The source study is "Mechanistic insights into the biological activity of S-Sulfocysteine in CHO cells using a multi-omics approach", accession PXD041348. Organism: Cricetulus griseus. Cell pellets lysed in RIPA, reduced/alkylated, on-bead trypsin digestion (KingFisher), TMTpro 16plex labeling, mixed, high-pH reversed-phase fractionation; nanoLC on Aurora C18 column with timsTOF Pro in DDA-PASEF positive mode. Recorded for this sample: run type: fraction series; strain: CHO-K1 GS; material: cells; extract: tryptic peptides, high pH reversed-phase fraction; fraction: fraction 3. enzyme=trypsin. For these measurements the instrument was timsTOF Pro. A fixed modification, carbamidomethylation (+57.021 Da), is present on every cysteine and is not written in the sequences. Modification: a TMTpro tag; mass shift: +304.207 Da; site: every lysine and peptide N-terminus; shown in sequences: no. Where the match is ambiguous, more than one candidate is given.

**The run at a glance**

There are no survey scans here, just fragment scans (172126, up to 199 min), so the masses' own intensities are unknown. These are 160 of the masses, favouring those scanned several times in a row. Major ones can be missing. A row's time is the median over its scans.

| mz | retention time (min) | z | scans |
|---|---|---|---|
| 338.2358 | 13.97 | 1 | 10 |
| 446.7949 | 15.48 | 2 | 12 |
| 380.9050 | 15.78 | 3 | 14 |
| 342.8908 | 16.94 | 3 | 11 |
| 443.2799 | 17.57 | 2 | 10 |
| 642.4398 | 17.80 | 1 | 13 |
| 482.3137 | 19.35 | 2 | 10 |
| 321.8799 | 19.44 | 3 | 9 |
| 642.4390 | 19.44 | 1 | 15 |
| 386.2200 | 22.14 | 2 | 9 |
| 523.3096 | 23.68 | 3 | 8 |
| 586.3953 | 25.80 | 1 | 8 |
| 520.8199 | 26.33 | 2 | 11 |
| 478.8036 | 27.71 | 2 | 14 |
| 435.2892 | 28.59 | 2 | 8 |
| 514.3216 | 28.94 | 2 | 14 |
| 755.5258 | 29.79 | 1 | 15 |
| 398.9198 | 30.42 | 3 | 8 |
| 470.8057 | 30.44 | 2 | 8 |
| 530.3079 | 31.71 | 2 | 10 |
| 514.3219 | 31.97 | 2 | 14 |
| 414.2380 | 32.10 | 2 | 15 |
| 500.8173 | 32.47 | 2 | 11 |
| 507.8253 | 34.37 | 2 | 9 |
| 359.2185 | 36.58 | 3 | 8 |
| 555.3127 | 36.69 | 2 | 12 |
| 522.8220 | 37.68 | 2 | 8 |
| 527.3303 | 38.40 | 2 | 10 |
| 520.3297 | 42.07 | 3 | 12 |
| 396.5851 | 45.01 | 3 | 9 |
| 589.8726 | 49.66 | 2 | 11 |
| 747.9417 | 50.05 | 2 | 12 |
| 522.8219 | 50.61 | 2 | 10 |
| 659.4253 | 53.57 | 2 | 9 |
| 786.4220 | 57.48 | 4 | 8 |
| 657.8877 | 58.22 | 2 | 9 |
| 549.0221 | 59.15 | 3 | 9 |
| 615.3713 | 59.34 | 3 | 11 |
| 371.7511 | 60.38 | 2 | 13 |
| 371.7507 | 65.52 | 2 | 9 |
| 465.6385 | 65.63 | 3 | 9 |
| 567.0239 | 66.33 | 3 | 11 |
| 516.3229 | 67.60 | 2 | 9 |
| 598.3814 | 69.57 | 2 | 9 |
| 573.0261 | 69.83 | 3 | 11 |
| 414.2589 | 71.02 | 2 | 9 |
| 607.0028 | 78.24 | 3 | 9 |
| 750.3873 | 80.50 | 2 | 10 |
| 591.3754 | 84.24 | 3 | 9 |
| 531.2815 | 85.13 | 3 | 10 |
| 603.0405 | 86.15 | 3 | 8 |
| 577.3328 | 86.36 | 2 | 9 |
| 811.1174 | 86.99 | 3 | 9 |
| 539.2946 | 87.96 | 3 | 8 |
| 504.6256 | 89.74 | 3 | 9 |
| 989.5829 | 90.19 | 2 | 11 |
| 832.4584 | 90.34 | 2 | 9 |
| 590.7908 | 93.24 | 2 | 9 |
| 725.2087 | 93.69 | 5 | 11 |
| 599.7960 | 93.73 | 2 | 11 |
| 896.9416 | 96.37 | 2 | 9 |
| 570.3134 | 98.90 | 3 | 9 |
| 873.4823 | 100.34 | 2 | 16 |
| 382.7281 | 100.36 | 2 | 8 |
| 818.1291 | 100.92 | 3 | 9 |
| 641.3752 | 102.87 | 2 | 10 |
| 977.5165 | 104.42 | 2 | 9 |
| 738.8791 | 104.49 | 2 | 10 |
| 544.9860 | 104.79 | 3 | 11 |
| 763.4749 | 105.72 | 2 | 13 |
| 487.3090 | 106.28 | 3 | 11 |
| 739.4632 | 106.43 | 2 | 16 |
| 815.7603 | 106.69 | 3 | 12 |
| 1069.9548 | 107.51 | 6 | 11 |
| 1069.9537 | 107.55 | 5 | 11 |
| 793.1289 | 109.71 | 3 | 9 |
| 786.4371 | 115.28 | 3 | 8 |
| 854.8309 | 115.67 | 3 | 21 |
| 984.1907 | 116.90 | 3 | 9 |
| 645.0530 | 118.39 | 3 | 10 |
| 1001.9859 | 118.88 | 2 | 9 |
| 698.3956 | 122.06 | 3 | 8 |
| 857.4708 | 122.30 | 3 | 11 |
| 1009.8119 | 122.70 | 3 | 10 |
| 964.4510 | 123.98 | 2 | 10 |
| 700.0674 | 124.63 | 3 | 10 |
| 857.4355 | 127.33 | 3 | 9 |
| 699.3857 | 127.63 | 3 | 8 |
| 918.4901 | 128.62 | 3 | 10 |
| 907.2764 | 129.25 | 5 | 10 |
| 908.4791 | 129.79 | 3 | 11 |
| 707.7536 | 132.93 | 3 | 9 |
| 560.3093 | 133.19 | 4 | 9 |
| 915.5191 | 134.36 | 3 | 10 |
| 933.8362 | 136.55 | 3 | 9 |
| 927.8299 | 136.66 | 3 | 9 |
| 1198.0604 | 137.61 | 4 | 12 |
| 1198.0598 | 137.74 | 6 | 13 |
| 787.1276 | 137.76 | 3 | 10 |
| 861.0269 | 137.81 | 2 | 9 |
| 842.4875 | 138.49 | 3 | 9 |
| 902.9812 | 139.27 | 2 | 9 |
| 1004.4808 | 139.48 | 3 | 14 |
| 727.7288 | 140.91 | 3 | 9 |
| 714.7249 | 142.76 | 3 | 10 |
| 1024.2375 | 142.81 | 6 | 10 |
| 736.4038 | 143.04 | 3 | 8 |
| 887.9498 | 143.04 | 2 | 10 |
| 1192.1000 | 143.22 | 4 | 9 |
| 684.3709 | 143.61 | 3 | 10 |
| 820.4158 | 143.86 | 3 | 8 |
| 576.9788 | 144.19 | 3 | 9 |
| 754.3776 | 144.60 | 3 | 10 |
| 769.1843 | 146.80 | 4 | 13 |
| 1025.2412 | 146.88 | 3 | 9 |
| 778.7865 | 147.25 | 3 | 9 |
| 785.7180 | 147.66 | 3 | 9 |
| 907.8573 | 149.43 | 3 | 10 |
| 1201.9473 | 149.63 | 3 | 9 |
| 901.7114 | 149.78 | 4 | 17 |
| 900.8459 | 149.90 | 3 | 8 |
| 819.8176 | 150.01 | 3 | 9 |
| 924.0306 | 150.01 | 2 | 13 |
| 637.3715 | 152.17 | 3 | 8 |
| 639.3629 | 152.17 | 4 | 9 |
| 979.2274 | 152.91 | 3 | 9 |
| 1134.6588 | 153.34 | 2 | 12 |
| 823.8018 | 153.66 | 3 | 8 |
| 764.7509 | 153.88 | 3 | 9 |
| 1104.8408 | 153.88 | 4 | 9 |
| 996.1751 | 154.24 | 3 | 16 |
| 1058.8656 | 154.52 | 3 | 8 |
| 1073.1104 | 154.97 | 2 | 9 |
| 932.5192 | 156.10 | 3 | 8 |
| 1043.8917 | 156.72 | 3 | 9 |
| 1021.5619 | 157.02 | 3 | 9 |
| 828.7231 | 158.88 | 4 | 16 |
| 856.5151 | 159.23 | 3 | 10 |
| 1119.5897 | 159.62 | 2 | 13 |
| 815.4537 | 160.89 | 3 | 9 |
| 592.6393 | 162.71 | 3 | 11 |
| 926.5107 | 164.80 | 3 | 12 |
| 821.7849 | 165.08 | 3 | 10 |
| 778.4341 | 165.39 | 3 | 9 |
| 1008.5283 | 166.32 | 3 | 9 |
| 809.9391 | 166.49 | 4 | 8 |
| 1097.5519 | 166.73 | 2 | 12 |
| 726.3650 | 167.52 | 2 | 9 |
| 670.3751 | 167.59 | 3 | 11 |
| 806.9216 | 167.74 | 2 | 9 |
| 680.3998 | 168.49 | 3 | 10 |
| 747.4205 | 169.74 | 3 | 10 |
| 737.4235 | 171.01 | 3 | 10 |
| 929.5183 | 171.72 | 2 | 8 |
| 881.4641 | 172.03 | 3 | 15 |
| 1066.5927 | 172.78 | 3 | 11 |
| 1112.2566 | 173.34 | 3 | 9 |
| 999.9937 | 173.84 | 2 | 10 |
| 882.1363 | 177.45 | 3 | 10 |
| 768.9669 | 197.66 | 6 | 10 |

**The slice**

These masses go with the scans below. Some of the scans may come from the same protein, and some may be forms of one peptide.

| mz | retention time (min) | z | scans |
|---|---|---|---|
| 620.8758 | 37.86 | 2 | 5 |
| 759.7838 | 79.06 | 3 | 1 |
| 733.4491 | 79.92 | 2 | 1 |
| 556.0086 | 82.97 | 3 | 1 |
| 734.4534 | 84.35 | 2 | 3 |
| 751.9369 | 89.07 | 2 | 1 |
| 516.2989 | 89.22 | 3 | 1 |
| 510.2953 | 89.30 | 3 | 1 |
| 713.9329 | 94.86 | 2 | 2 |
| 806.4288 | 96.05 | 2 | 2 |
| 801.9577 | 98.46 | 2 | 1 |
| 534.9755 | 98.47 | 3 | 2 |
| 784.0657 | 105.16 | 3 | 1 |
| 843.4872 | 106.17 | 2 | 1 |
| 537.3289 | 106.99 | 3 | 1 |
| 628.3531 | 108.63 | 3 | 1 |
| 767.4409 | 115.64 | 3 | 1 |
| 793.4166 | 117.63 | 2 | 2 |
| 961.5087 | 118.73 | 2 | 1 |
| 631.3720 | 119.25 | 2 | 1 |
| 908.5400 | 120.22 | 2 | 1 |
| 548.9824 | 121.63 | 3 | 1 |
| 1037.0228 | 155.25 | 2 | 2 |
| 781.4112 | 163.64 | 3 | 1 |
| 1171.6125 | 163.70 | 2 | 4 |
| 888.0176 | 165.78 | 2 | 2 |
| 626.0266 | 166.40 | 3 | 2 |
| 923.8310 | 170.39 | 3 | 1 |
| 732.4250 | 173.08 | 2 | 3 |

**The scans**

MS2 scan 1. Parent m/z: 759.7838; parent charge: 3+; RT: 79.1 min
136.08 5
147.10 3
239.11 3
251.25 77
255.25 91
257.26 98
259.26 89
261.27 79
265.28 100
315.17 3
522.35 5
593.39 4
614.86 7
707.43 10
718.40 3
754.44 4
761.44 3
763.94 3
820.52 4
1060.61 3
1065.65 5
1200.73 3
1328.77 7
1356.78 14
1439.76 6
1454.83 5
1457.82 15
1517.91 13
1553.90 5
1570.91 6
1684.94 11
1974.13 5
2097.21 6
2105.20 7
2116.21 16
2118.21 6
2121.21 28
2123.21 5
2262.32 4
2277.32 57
Interpretation: AKQEYQTLNAAK (confidence 0.90)
Protein: Small ribosomal subunit protein mS27 (Mrps27, G3HIT8)
Fragment ions:
- 2277.32: prec
- 1457.82: b7
- 1356.78: b6
- 1684.94: b9
- 707.43: y4
- 614.86: b5++
- 1570.91: b8
- 522.35: y2
- 1065.65: b4
- 136.08: Y immonium
- 1553.90: b8-NH3
- 820.52: y5
- 593.39: y3

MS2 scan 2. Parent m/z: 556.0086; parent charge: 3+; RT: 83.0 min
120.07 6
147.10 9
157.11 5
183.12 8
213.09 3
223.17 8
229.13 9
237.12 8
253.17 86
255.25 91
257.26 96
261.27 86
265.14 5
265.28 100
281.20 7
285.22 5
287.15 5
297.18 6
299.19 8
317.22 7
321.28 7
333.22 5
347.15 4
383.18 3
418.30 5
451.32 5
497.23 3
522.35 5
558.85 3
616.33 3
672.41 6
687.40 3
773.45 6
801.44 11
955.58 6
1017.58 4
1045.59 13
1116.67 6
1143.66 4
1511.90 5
Interpretation: LRDEINVAK (confidence 0.99)
Protein: Stromal interaction molecule 1 (H671_3g9591, A0A061ID81)
Fragment ions:
- 253.17: y2-NH3++
- 1045.59: b6
- 801.44: b4-NH3
- 672.41: b3-NH3
- 451.32: y1
- 522.35: y2
- 418.30: b1

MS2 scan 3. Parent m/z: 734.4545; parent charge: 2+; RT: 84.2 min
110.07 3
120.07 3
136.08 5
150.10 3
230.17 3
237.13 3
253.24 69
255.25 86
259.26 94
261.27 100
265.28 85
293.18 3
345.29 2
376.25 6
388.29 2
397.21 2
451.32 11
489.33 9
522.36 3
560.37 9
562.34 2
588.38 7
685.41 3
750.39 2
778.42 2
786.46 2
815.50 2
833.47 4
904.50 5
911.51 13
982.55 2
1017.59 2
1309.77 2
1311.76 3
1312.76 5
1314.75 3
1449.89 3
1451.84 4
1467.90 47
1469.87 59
Interpretation: ALENTAIK (confidence 0.90)
Protein: Tripeptidyl-peptidase 2 (Tpp2, A0A8C2M662)
Fragment ions:
- 1467.90: prec
- 451.32: y1
- 489.33: b2
- 376.25: b1
- 904.50: b6
- 833.47: b5
- 1017.59: b7

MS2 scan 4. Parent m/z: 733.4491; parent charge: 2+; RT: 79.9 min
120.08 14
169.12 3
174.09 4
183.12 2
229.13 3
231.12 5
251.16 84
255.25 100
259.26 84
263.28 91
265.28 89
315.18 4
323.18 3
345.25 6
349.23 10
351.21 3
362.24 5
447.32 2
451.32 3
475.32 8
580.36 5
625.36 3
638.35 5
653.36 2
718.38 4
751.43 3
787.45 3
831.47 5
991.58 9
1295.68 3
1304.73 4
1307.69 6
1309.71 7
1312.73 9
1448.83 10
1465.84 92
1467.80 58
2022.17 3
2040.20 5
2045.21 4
Interpretation: GIPNTVEK (confidence 0.90)
Protein: Fanconi anemia group I protein isoform X1 (Fanci, A0A8C2MN62)
Fragment ions:
- 991.58: y6
- 475.32: b2
- 362.24: b1
- 580.36: y2
- 451.32: y1
- 787.45: b5
- 447.32: a2

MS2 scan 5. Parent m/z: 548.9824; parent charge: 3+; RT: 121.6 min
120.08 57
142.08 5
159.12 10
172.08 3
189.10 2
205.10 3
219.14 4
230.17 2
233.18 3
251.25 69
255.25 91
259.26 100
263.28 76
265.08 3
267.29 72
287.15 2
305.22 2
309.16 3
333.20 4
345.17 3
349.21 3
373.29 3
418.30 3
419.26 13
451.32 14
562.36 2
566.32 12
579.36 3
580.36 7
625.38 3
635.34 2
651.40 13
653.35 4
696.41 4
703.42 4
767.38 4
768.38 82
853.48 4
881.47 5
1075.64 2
Interpretation: NFSDILAEK (confidence 0.99)
Protein: Fanconi anemia group I protein isoform X1 (Fanci, A0A8C2MN62)
Fragment ions:
- 768.38: b4
- 120.08: F immonium
- 451.32: y1
- 419.26: b1
- 651.40: y3
- 566.32: b2
- 580.36: y2
- 881.47: b5
- 653.35: b3
- 853.48: a5
- 635.34: b3-H2O

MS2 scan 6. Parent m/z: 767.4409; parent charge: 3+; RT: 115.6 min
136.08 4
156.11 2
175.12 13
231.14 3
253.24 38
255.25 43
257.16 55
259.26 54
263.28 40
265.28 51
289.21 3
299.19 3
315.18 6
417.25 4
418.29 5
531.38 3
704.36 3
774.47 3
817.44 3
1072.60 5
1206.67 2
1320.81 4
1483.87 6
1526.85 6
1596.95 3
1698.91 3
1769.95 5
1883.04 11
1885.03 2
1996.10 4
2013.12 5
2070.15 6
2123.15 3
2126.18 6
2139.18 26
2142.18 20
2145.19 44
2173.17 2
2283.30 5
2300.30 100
Interpretation: ILAGDKNYITADELR (confidence 0.90)
Protein: Actinin, alpha 1 (Actn1, A0A8C2M8H1)
Fragment ions:
- 2300.30: prec
- 175.12: y1
- 1883.04: y14
- 1526.85: y10
- 2126.18: b14
- 1483.87: b8
- 1769.95: y13
- 418.29: b1
- 2013.12: b13
- 1320.81: b7
- 1996.10: b13-NH3
- 136.08: Y immonium
- 417.25: y3
- 704.36: y6
- 531.38: b2
- 1596.95: b9
- 774.47: b5
- 1698.91: y12
- 817.44: y7

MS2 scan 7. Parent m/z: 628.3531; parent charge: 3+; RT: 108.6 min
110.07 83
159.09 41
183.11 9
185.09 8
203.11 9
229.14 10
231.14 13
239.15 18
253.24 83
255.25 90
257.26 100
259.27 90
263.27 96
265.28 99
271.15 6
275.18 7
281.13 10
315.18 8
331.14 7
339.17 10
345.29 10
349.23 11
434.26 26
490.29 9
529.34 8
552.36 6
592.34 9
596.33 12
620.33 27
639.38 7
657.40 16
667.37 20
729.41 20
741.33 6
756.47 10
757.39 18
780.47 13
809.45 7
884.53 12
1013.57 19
Interpretation: EWHLEQVQLIQR (confidence 0.99)
Protein: Small ribosomal subunit protein mS27 (Mrps27, G3HIT8)
Fragment ions:
- 110.07: H immonium
- 620.33: b2
- 434.26: b1
- 1013.57: y8
- 757.39: b3
- 657.40: y5
- 884.53: y7
- 756.47: y6
- 592.34: a2
- 529.34: y4

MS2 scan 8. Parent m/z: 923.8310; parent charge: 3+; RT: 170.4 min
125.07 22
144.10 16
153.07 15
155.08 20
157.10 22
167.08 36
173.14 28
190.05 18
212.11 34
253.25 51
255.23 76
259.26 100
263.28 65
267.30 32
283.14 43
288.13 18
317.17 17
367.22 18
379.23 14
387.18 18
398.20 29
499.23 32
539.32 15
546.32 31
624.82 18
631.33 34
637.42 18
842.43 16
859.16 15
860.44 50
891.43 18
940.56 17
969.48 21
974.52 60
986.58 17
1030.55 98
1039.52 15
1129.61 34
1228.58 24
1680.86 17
Interpretation: GPSADGALGVSISAPGGAIASVPNWTL (confidence 0.60)
Protein: Tripeptidyl-peptidase 2 (Tpp2, A0A8C2M662), if the peptide is right
Fragment ions:
- 1030.55: b9
- 860.44: b7
- 1129.61: b10
- 546.32: b3
- 1680.86: b17-H2O
- 842.43: b7-H2O

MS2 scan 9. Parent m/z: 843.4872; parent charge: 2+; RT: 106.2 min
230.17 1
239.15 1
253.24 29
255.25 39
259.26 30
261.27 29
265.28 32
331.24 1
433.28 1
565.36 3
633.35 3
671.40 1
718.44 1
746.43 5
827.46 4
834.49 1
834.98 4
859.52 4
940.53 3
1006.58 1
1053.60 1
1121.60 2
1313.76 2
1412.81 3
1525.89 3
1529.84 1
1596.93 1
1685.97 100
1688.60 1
Interpretation: QEALIFDNK (confidence 0.85)
Protein: Actinin, alpha 1 (Actn1, A0A8C2M8H1)
Fragment ions:
- 1685.97: prec
- 746.43: b4
- 827.46: y4
- 859.52: b5
- 834.98: prec-NH3++
- 633.35: b3
- 565.36: y2
- 940.53: y5
- 1121.60: b7
- 718.44: a4
- 1006.58: b6
- 834.49: prec-H2O++

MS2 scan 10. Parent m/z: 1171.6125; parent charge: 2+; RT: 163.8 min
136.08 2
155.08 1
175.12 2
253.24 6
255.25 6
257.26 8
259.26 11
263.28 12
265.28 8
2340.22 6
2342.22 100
Interpretation: AVYQDMPLIWTPGYLDR (confidence 0.60)
Protein: Small ribosomal subunit protein mS27 (Mrps27, G3HIT8), if the peptide is right
Fragment ions:
- 2342.22: prec
- 175.12: y1
- 136.08: Y immonium

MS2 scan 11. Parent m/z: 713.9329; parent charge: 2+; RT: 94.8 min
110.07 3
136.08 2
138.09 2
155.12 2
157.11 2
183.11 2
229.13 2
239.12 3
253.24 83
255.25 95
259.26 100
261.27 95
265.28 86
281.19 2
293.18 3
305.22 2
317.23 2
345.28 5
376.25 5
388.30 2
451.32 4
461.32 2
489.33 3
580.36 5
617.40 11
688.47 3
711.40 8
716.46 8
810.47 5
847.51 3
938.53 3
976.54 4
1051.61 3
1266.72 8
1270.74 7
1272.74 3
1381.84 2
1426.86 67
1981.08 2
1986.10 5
Interpretation: ALQVMEK (confidence 0.90)
Protein: Small ribosomal subunit protein mS27 (Mrps27, G3HIT8)
Fragment ions:
- 1426.86: prec
- 617.40: b3
- 716.46: b4
- 711.40: y3
- 810.47: y4
- 376.25: b1
- 580.36: y2
- 976.54: b6
- 451.32: y1
- 1051.61: y6
- 847.51: b5
- 938.53: y5
- 688.47: a4
- 489.33: b2

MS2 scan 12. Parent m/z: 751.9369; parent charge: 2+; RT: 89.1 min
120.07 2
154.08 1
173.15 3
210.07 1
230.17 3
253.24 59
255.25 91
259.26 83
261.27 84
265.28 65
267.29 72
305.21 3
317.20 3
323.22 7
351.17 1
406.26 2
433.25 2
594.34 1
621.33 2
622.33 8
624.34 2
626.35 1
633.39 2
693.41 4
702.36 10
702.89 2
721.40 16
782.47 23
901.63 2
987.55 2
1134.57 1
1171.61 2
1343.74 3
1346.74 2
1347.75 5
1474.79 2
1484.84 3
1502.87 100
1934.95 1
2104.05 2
Interpretation: TSEVPFSK (confidence 0.30)
Protein: Large ribosomal subunit protein eL22 (Rpl22, A0A3L7IA10), if the peptide is right
Fragment ions:
- 1502.87: prec
- 782.47: y4
- 721.40: b4
- 622.33: b3
- 305.21: cleaved tag
- 406.26: b1
- 594.34: a3

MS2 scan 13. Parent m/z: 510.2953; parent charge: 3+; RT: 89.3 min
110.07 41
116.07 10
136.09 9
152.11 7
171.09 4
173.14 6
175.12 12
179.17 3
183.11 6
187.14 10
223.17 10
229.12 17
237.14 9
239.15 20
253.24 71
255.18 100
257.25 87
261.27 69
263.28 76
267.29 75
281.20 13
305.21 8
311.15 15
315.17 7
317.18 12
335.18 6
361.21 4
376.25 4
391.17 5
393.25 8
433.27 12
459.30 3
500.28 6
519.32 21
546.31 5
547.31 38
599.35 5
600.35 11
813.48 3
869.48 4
Interpretation: AGNLGGGVVT[Dehydrated]IER (confidence 0.30); else AGNLGGGVVTIE[Dehydrated]R (confidence 0.10)
Protein: Large ribosomal subunit protein eL22 (Rpl22, A0A3L7IA10), if the peptide is right
Fragment ions under the best match:
- 547.31: b3
- 519.32: a3
- 433.27: b2
- 175.12: y1
- 305.21: cleaved tag
- 500.28: y4
- 599.35: y5
- 869.48: y9
- 376.25: b1

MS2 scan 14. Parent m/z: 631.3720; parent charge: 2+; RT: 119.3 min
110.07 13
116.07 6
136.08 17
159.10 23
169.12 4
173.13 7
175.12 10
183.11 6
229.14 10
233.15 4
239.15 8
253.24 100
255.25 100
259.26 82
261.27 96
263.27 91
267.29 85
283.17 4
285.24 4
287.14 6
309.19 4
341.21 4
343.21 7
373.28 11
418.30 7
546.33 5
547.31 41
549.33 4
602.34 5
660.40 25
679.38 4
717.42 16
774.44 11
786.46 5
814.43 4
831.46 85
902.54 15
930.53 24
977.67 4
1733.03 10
Interpretation: AGNLGGGVVTI (confidence 0.99)
Protein: Large ribosomal subunit protein eL22 (Rpl22, A0A3L7IA10)
Fragment ions:
- 831.46: b7
- 547.31: b3
- 660.40: b4
- 930.53: b8
- 717.42: b5
- 902.54: a8
- 774.44: b6
- 602.34: y7
- 233.15: y2
- 814.43: b7-NH3

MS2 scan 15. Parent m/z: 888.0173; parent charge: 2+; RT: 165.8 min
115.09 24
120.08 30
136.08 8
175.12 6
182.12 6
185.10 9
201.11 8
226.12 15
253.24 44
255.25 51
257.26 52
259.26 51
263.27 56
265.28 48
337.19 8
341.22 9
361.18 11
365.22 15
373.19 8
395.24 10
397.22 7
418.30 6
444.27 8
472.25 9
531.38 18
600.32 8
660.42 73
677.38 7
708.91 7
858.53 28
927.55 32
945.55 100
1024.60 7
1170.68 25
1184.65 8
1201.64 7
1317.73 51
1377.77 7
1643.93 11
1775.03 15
Interpretation: LIEPTSPQFVQVL (confidence 0.99)
Protein: Fanconi anemia group I protein isoform X1 (Fanci, A0A8C2MN62)
Fragment ions:
- 945.55: b6
- 660.42: b3
- 1317.73: b9
- 927.55: b6-H2O
- 120.08: F immonium
- 858.53: b5
- 1170.68: b8
- 531.38: b2
- 226.12: internal-PQ
- 1775.03: prec
- 1643.93: b12
- 341.22: y3-H2O
- 472.25: internal-PQFV
- 373.19: internal-PQF
- 1024.60: b7-H2O
- 418.30: b1

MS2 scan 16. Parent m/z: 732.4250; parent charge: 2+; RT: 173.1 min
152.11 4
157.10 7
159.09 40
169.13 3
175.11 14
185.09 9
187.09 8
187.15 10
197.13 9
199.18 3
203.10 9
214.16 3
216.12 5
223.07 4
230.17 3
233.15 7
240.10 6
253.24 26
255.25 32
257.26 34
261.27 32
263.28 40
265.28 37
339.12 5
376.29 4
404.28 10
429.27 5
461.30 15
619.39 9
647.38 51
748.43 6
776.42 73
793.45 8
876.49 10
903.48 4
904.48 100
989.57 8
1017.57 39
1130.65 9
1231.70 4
Interpretation: VGWEQLLTTI (confidence 0.99)
Protein: Actinin, alpha 1 (Actn1, A0A8C2M8H1)
Fragment ions:
- 904.48: b5
- 776.42: b4
- 647.38: b3
- 159.09: W immonium
- 1017.57: b6
- 461.30: b2
- 175.11: internal-TT-CO
- 876.49: a5
- 404.28: b1
- 185.09: internal-TT-H2O
- 1130.65: b7
- 203.10: internal-TT
- 619.39: a3
- 989.57: a6
- 748.43: a4
- 429.27: y4-H2O
- 376.29: a1
- 1231.70: b8

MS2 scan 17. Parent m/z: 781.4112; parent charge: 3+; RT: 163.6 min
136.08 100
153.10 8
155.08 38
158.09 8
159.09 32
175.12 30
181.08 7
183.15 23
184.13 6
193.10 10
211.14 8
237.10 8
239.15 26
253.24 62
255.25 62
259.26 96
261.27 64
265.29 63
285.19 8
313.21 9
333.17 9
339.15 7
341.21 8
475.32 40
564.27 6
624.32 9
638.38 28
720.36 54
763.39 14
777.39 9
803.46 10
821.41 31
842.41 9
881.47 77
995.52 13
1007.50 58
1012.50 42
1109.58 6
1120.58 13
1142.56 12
Interpretation: AVYQDMPLIWTPGYLDR (confidence 0.99)
Protein: Small ribosomal subunit protein mS27 (Mrps27, G3HIT8)
Fragment ions:
- 136.08: Y immonium
- 881.47: b5
- 1007.50: y8
- 720.36: y6
- 1012.50: b6
- 475.32: b2
- 155.08: internal-PG
- 159.09: W immonium
- 821.41: y7
- 175.12: y1
- 638.38: b3
- 183.15: internal-PL-CO
- 1120.58: y9
- 211.14: internal-PL
- 158.09: y1-NH3
- 1109.58: b7

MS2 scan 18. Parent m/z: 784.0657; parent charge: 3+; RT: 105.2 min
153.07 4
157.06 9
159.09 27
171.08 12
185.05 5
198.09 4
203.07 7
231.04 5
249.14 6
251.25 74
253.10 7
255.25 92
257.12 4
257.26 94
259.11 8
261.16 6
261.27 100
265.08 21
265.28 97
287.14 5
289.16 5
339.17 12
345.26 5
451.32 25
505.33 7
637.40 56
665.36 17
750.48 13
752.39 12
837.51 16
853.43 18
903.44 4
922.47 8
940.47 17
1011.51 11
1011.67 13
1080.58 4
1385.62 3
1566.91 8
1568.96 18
Interpretation: SLCSTSAGSDDQSLWK (confidence 0.99)
Protein: Stromal interaction molecule 1 (H671_3g9591, A0A061ID81)
Fragment ions:
- 637.40: y2
- 159.09: W immonium
- 451.32: y1
- 853.43: b5
- 665.36: b3
- 940.47: b6
- 837.51: y4
- 750.48: y3
- 752.39: b4
- 1011.51: b7
- 922.47: b6-H2O
- 505.33: b2
- 1385.62: b11

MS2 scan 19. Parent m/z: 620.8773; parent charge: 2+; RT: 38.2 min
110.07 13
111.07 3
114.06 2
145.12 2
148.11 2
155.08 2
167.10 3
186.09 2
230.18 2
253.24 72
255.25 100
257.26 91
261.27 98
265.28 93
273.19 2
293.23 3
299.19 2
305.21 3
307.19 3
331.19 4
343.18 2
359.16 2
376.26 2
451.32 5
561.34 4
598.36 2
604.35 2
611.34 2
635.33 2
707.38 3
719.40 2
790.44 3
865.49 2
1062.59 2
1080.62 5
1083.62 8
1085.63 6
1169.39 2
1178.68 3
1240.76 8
Interpretation: AGQSAAK (confidence 0.90)
Protein: Tripeptidyl-peptidase 2 (Tpp2, A0A8C2M662)
Fragment ions:
- 1240.76: prec
- 451.32: y1
- 561.34: b3
- 790.44: b6
- 305.21: cleaved tag
- 376.26: b1
- 719.40: b5
- 865.49: y6

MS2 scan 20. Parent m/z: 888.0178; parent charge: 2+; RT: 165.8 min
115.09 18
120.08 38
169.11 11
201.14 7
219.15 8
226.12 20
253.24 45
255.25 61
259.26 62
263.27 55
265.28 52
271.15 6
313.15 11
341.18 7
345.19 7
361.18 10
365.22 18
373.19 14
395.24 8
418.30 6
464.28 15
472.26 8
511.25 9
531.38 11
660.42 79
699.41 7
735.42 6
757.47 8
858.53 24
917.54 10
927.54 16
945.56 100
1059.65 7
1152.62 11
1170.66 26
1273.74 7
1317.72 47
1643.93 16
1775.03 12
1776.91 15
The same precursor as scan 15 and at about the same time. Recurring here: scan 15's b1, b2, b3, b5, b6, b8, b9 and b12.
Interpretation: LIEPTSPQFVQVL (confidence 0.99)
Protein: Fanconi anemia group I protein isoform X1 (Fanci, A0A8C2MN62)
Fragment ions:
- 945.56: b6
- 660.42: b3
- 1317.72: b9
- 120.08: F immonium
- 1170.66: b8
- 858.53: b5
- 226.12: internal-PQ
- 927.54: b6-H2O
- 1643.93: b12
- 373.19: internal-PQF
- 1775.03: prec
- 531.38: b2
- 313.15: internal-SPQ
- 511.25: internal-PTSPQ
- 757.47: b4
- 418.30: b1

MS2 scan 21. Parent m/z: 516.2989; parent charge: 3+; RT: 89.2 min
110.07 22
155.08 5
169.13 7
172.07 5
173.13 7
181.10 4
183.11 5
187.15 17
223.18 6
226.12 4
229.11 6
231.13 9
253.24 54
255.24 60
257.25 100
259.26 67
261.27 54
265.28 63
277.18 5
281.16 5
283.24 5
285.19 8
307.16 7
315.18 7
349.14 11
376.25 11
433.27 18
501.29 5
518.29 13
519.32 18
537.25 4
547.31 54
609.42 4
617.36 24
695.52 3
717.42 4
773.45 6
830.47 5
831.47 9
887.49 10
Compared with scan 14, the neutral mass is about 285.15 Da heavier. Shared peaks include scan 14's b3, b5 and b7. Moved by the same mass: scan 14's y2 to 518.29 (y4 here), y7 to 887.49 (y9 here).
Interpretation: AGNLGGGVVTIER (confidence 0.99)
Protein: Large ribosomal subunit protein eL22 (Rpl22, A0A3L7IA10)
Fragment ions:
- 547.31: b3
- 617.36: y5
- 519.32: a3
- 433.27: b2
- 518.29: y4
- 376.25: b1
- 887.49: y9
- 831.47: b7
- 773.45: y7
- 830.47: y8
- 717.42: b5

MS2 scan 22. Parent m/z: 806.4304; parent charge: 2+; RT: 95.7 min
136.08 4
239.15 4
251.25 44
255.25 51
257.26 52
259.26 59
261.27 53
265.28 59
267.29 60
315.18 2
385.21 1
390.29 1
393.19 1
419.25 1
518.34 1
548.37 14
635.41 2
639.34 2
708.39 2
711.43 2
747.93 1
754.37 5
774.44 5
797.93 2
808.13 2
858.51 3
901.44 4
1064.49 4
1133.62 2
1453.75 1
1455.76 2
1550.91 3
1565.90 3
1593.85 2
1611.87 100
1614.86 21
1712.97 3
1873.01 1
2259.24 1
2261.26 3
Interpretation: NGYDFYPK (confidence 0.90)
Protein: Tripeptidyl-peptidase 2 (Tpp2, A0A8C2M662)
Fragment ions:
- 1611.87: prec
- 548.37: y2
- 754.37: b4
- 901.44: b5
- 1064.49: b6
- 136.08: Y immonium
- 858.51: y4
- 711.43: y3
- 797.93: prec-NH3++
- 639.34: b3
- 419.25: b1

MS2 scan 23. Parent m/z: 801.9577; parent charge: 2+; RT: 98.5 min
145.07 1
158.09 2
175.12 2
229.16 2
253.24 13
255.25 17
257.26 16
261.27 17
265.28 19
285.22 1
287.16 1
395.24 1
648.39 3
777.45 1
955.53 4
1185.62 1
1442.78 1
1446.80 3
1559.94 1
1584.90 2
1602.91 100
Interpretation: LTEPQLGLGSQR (confidence 0.90)
Protein: Stromal interaction molecule 1 (H671_3g9591, A0A061ID81)
Fragment ions:
- 1602.91: prec
- 955.53: y9
- 648.39: b3
- 175.12: y1
- 158.09: y1-NH3
- 1185.62: y11

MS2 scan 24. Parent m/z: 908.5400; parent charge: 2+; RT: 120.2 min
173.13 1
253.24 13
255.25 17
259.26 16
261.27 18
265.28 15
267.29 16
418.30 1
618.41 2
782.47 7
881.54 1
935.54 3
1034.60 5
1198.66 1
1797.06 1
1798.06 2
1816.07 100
Interpretation: ITVTSEVPFSK (confidence 0.90)
Protein: Large ribosomal subunit protein eL22 (Rpl22, A0A3L7IA10)
Fragment ions:
- 1816.07: prec
- 782.47: y4
- 1034.60: b7
- 935.54: b6
- 618.41: b3
- 418.30: b1
- 881.54: y5
- 1198.66: y8

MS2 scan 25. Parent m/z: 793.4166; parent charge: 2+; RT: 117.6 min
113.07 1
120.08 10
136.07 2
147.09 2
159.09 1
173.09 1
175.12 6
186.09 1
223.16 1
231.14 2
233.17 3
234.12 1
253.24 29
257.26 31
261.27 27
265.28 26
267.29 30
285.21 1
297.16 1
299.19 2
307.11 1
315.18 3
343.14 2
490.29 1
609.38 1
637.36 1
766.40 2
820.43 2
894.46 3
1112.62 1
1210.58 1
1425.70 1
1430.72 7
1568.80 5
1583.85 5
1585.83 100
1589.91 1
Interpretation: ANFEQFLQER (confidence 0.90)
Protein: Large ribosomal subunit protein eL22 (Rpl22, A0A3L7IA10)
Fragment ions:
- 1585.83: prec
- 120.08: F immonium
- 175.12: y1
- 894.46: b5
- 820.43: y6
- 766.40: b4
- 637.36: b3
- 490.29: b2
- 1210.58: y9
- 609.38: a3

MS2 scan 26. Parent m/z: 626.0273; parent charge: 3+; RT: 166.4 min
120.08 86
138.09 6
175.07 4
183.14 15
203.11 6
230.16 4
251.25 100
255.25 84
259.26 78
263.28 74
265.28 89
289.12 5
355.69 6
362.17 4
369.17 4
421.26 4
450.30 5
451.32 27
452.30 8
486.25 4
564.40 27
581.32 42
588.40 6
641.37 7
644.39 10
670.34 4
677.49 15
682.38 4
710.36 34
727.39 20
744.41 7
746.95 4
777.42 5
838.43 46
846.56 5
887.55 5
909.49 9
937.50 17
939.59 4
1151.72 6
Interpretation: FEEQVFDLLK (confidence 0.99)
Protein: Fanconi anemia group I protein isoform X1 (Fanci, A0A8C2MN62)
Fragment ions:
- 120.08: F immonium
- 838.43: b4
- 581.32: b2
- 710.36: b3
- 451.32: y1
- 564.40: y2
- 937.50: b5
- 677.49: y3
- 939.59: y5
- 682.38: a3

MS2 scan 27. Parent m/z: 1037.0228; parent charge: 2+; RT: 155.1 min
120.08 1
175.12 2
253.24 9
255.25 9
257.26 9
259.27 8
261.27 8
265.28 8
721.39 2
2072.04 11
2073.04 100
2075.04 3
Interpretation: GIMDAANFEQFLQER (confidence 0.60)
Protein: Large ribosomal subunit protein eL22 (Rpl22, A0A3L7IA10), if the peptide is right
Fragment ions:
- 2073.04: prec
- 175.12: y1
- 721.39: b4
- 120.08: F immonium

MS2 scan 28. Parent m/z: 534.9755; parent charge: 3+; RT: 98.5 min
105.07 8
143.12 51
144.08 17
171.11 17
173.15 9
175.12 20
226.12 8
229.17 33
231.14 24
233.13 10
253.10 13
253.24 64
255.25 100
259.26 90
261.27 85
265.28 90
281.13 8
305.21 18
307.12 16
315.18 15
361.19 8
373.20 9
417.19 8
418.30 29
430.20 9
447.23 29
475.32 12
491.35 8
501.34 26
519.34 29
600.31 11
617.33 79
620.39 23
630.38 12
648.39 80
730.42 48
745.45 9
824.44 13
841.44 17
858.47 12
Interpretation: LTEPQLGLGSQR (confidence 0.99)
Protein: Stromal interaction molecule 1 (H671_3g9591, A0A061ID81)
Fragment ions:
- 648.39: b3
- 617.33: y6
- 730.42: y7
- 447.23: y4
- 418.30: b1
- 519.34: b2
- 501.34: b2-H2O
- 620.39: a3
- 175.12: y1
- 305.21: cleaved tag
- 841.44: y8-NH3
- 630.38: b3-H2O
- 858.47: y8
- 600.31: y6-NH3
- 745.45: b4
- 491.35: a2

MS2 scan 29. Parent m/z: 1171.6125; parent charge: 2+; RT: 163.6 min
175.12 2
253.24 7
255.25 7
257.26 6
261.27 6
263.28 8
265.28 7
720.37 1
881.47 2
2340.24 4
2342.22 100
The same neutral mass as scan 17, in a different charge state and at about the same time. Shared peaks include scan 17's b5, y1 and y6.
Interpretation: AVYQDMPLIWTPGYLDR (confidence 0.60)
Protein: Small ribosomal subunit protein mS27 (Mrps27, G3HIT8), if the peptide is right
Fragment ions:
- 2342.22: prec
- 175.12: y1
- 881.47: b5
- 720.37: y6

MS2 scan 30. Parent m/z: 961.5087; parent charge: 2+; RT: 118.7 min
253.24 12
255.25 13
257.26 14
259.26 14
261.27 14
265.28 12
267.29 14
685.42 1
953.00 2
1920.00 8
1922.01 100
Interpretation: TDTADQVMASFK (confidence 0.60)
Protein: Actinin, alpha 1 (Actn1, A0A8C2M8H1), if the peptide is right
Fragment ions:
- 1922.01: prec
- 953.00: prec-NH3++
- 685.42: y3

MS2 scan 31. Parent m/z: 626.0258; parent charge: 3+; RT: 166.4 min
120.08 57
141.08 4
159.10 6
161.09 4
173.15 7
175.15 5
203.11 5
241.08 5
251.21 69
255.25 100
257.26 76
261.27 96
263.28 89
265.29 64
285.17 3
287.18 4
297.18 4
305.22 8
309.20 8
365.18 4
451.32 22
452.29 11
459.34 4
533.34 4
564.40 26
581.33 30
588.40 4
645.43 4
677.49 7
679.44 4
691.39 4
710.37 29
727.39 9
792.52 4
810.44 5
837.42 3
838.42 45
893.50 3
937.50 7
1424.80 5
Same precursor as scan 26 and at about the same time. Shared peaks include that scan's b2, b3, b4, b5, y1, y2 and y3.
Interpretation: FEEQVFDLLK (confidence 0.99)
Protein: Fanconi anemia group I protein isoform X1 (Fanci, A0A8C2MN62)
Fragment ions:
- 120.08: F immonium
- 838.42: b4
- 581.33: b2
- 710.37: b3
- 564.40: y2
- 451.32: y1
- 937.50: b5
- 677.49: y3
- 1424.80: y9
- 792.52: y4

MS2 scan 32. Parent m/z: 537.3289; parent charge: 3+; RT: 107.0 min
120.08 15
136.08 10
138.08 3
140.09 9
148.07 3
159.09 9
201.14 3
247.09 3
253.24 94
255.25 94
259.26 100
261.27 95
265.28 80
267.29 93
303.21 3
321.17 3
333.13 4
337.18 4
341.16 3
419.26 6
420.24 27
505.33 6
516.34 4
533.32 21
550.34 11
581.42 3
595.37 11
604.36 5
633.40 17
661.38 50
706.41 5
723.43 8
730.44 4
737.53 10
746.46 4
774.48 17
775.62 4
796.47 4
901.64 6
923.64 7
Interpretation: DLQLLQGSK (confidence 0.90)
Protein: Fanconi anemia group I protein isoform X1 (Fanci, A0A8C2MN62)
Fragment ions:
- 661.38: b3
- 420.24: b1
- 533.32: b2
- 595.37: y3
- 723.43: y4
- 505.33: a2
- 706.41: y4-NH3

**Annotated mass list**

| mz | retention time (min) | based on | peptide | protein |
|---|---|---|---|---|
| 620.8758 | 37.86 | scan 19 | AGQSAAK | Tpp2 |
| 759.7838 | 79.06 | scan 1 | AKQEYQTLNAAK | Mrps27 |
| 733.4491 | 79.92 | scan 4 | GIPNTVEK | Fanci |
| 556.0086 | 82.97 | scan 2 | LRDEINVAK | Stromal interaction molecule 1 (A0A061ID81) |
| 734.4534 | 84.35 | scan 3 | ALENTAIK | Tpp2 |
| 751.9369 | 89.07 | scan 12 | TSEVPFSK (only a guess) | Rpl22, if the peptide is right |
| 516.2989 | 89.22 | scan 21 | AGNLGGGVVTIER | Rpl22 |
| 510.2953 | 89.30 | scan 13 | AGNLGGGVVT[Dehydrated]IER (only a guess) | Rpl22, if the peptide is right |
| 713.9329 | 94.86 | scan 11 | ALQVMEK | Mrps27 |
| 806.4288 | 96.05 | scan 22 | NGYDFYPK | Tpp2 |
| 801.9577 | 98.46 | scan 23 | LTEPQLGLGSQR | Stromal interaction molecule 1 (A0A061ID81) |
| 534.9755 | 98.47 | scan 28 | LTEPQLGLGSQR | Stromal interaction molecule 1 (A0A061ID81) |
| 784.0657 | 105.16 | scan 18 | SLCSTSAGSDDQSLWK | Stromal interaction molecule 1 (A0A061ID81) |
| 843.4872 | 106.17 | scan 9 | QEALIFDNK | Actn1 |
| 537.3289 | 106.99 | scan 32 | DLQLLQGSK | Fanci |
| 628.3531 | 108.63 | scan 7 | EWHLEQVQLIQR | Mrps27 |
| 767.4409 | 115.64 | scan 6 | ILAGDKNYITADELR | Actn1 |
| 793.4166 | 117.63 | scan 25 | ANFEQFLQER | Rpl22 |
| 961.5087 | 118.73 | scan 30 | TDTADQVMASFK (uncertain) | Actn1, if the peptide is right |
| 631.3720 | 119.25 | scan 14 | AGNLGGGVVTI | Rpl22 |
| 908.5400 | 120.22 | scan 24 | ITVTSEVPFSK | Rpl22 |
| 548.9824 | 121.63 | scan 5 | NFSDILAEK | Fanci |
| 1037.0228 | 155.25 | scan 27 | GIMDAANFEQFLQER (uncertain) | Rpl22, if the peptide is right |
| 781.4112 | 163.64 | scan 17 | AVYQDMPLIWTPGYLDR | Mrps27 |
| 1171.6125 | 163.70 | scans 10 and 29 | AVYQDMPLIWTPGYLDR (uncertain) | Mrps27, if the peptide is right |
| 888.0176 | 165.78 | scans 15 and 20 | LIEPTSPQFVQVL | Fanci |
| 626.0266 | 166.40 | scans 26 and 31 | FEEQVFDLLK | Fanci |
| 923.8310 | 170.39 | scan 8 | GPSADGALGVSISAPGGAIASVPNWTL (uncertain) | Tpp2, if the peptide is right |
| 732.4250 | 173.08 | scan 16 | VGWEQLLTTI | Actn1 |

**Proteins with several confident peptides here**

- Scans 1, 7, 11 and 17: 4 peptides of Small ribosomal subunit protein mS27 (Mrps27, G3HIT8). These scans cover residues 242-265, 382-393 and 401-412 of its 415 residues. Scans 10 and 29 may belong here too.
- Scans 2, 18, 23 and 28: 3 peptides of Stromal interaction molecule 1 (H671_3g9591, A0A061ID81). These scans cover residues 297-305, 516-531 and 545-556 of its 727 residues.
- Scans 3, 19 and 22: 3 peptides of Tripeptidyl-peptidase 2 (Tpp2, A0A8C2M662). These scans cover residues 116-123, 481-488 and 984-990 of its 1262 residues. Scan 8 may belong here too.
- Scans 4, 5, 15, 20, 26, 31 and 32: 5 peptides of Fanconi anemia group I protein isoform X1 (Fanci, A0A8C2MN62). These scans cover residues 322-331, 340-348, 778-786, 992-1004 and 1190-1197 of its 1330 residues.
- Scans 6, 9 and 16: 3 peptides of Actinin, alpha 1 (Actn1, A0A8C2M8H1). These scans cover residues 696-704, 715-724 and 857-871 of its 914 residues. Scan 30 may belong here too.
- Scans 14, 21, 24 and 25: 4 peptides of Large ribosomal subunit protein eL22 (Rpl22, A0A3L7IA10). These scans cover residues 37-46, 53-65 and 70-80 of its 128 residues. Scans 12, 13 and 27 may belong here too.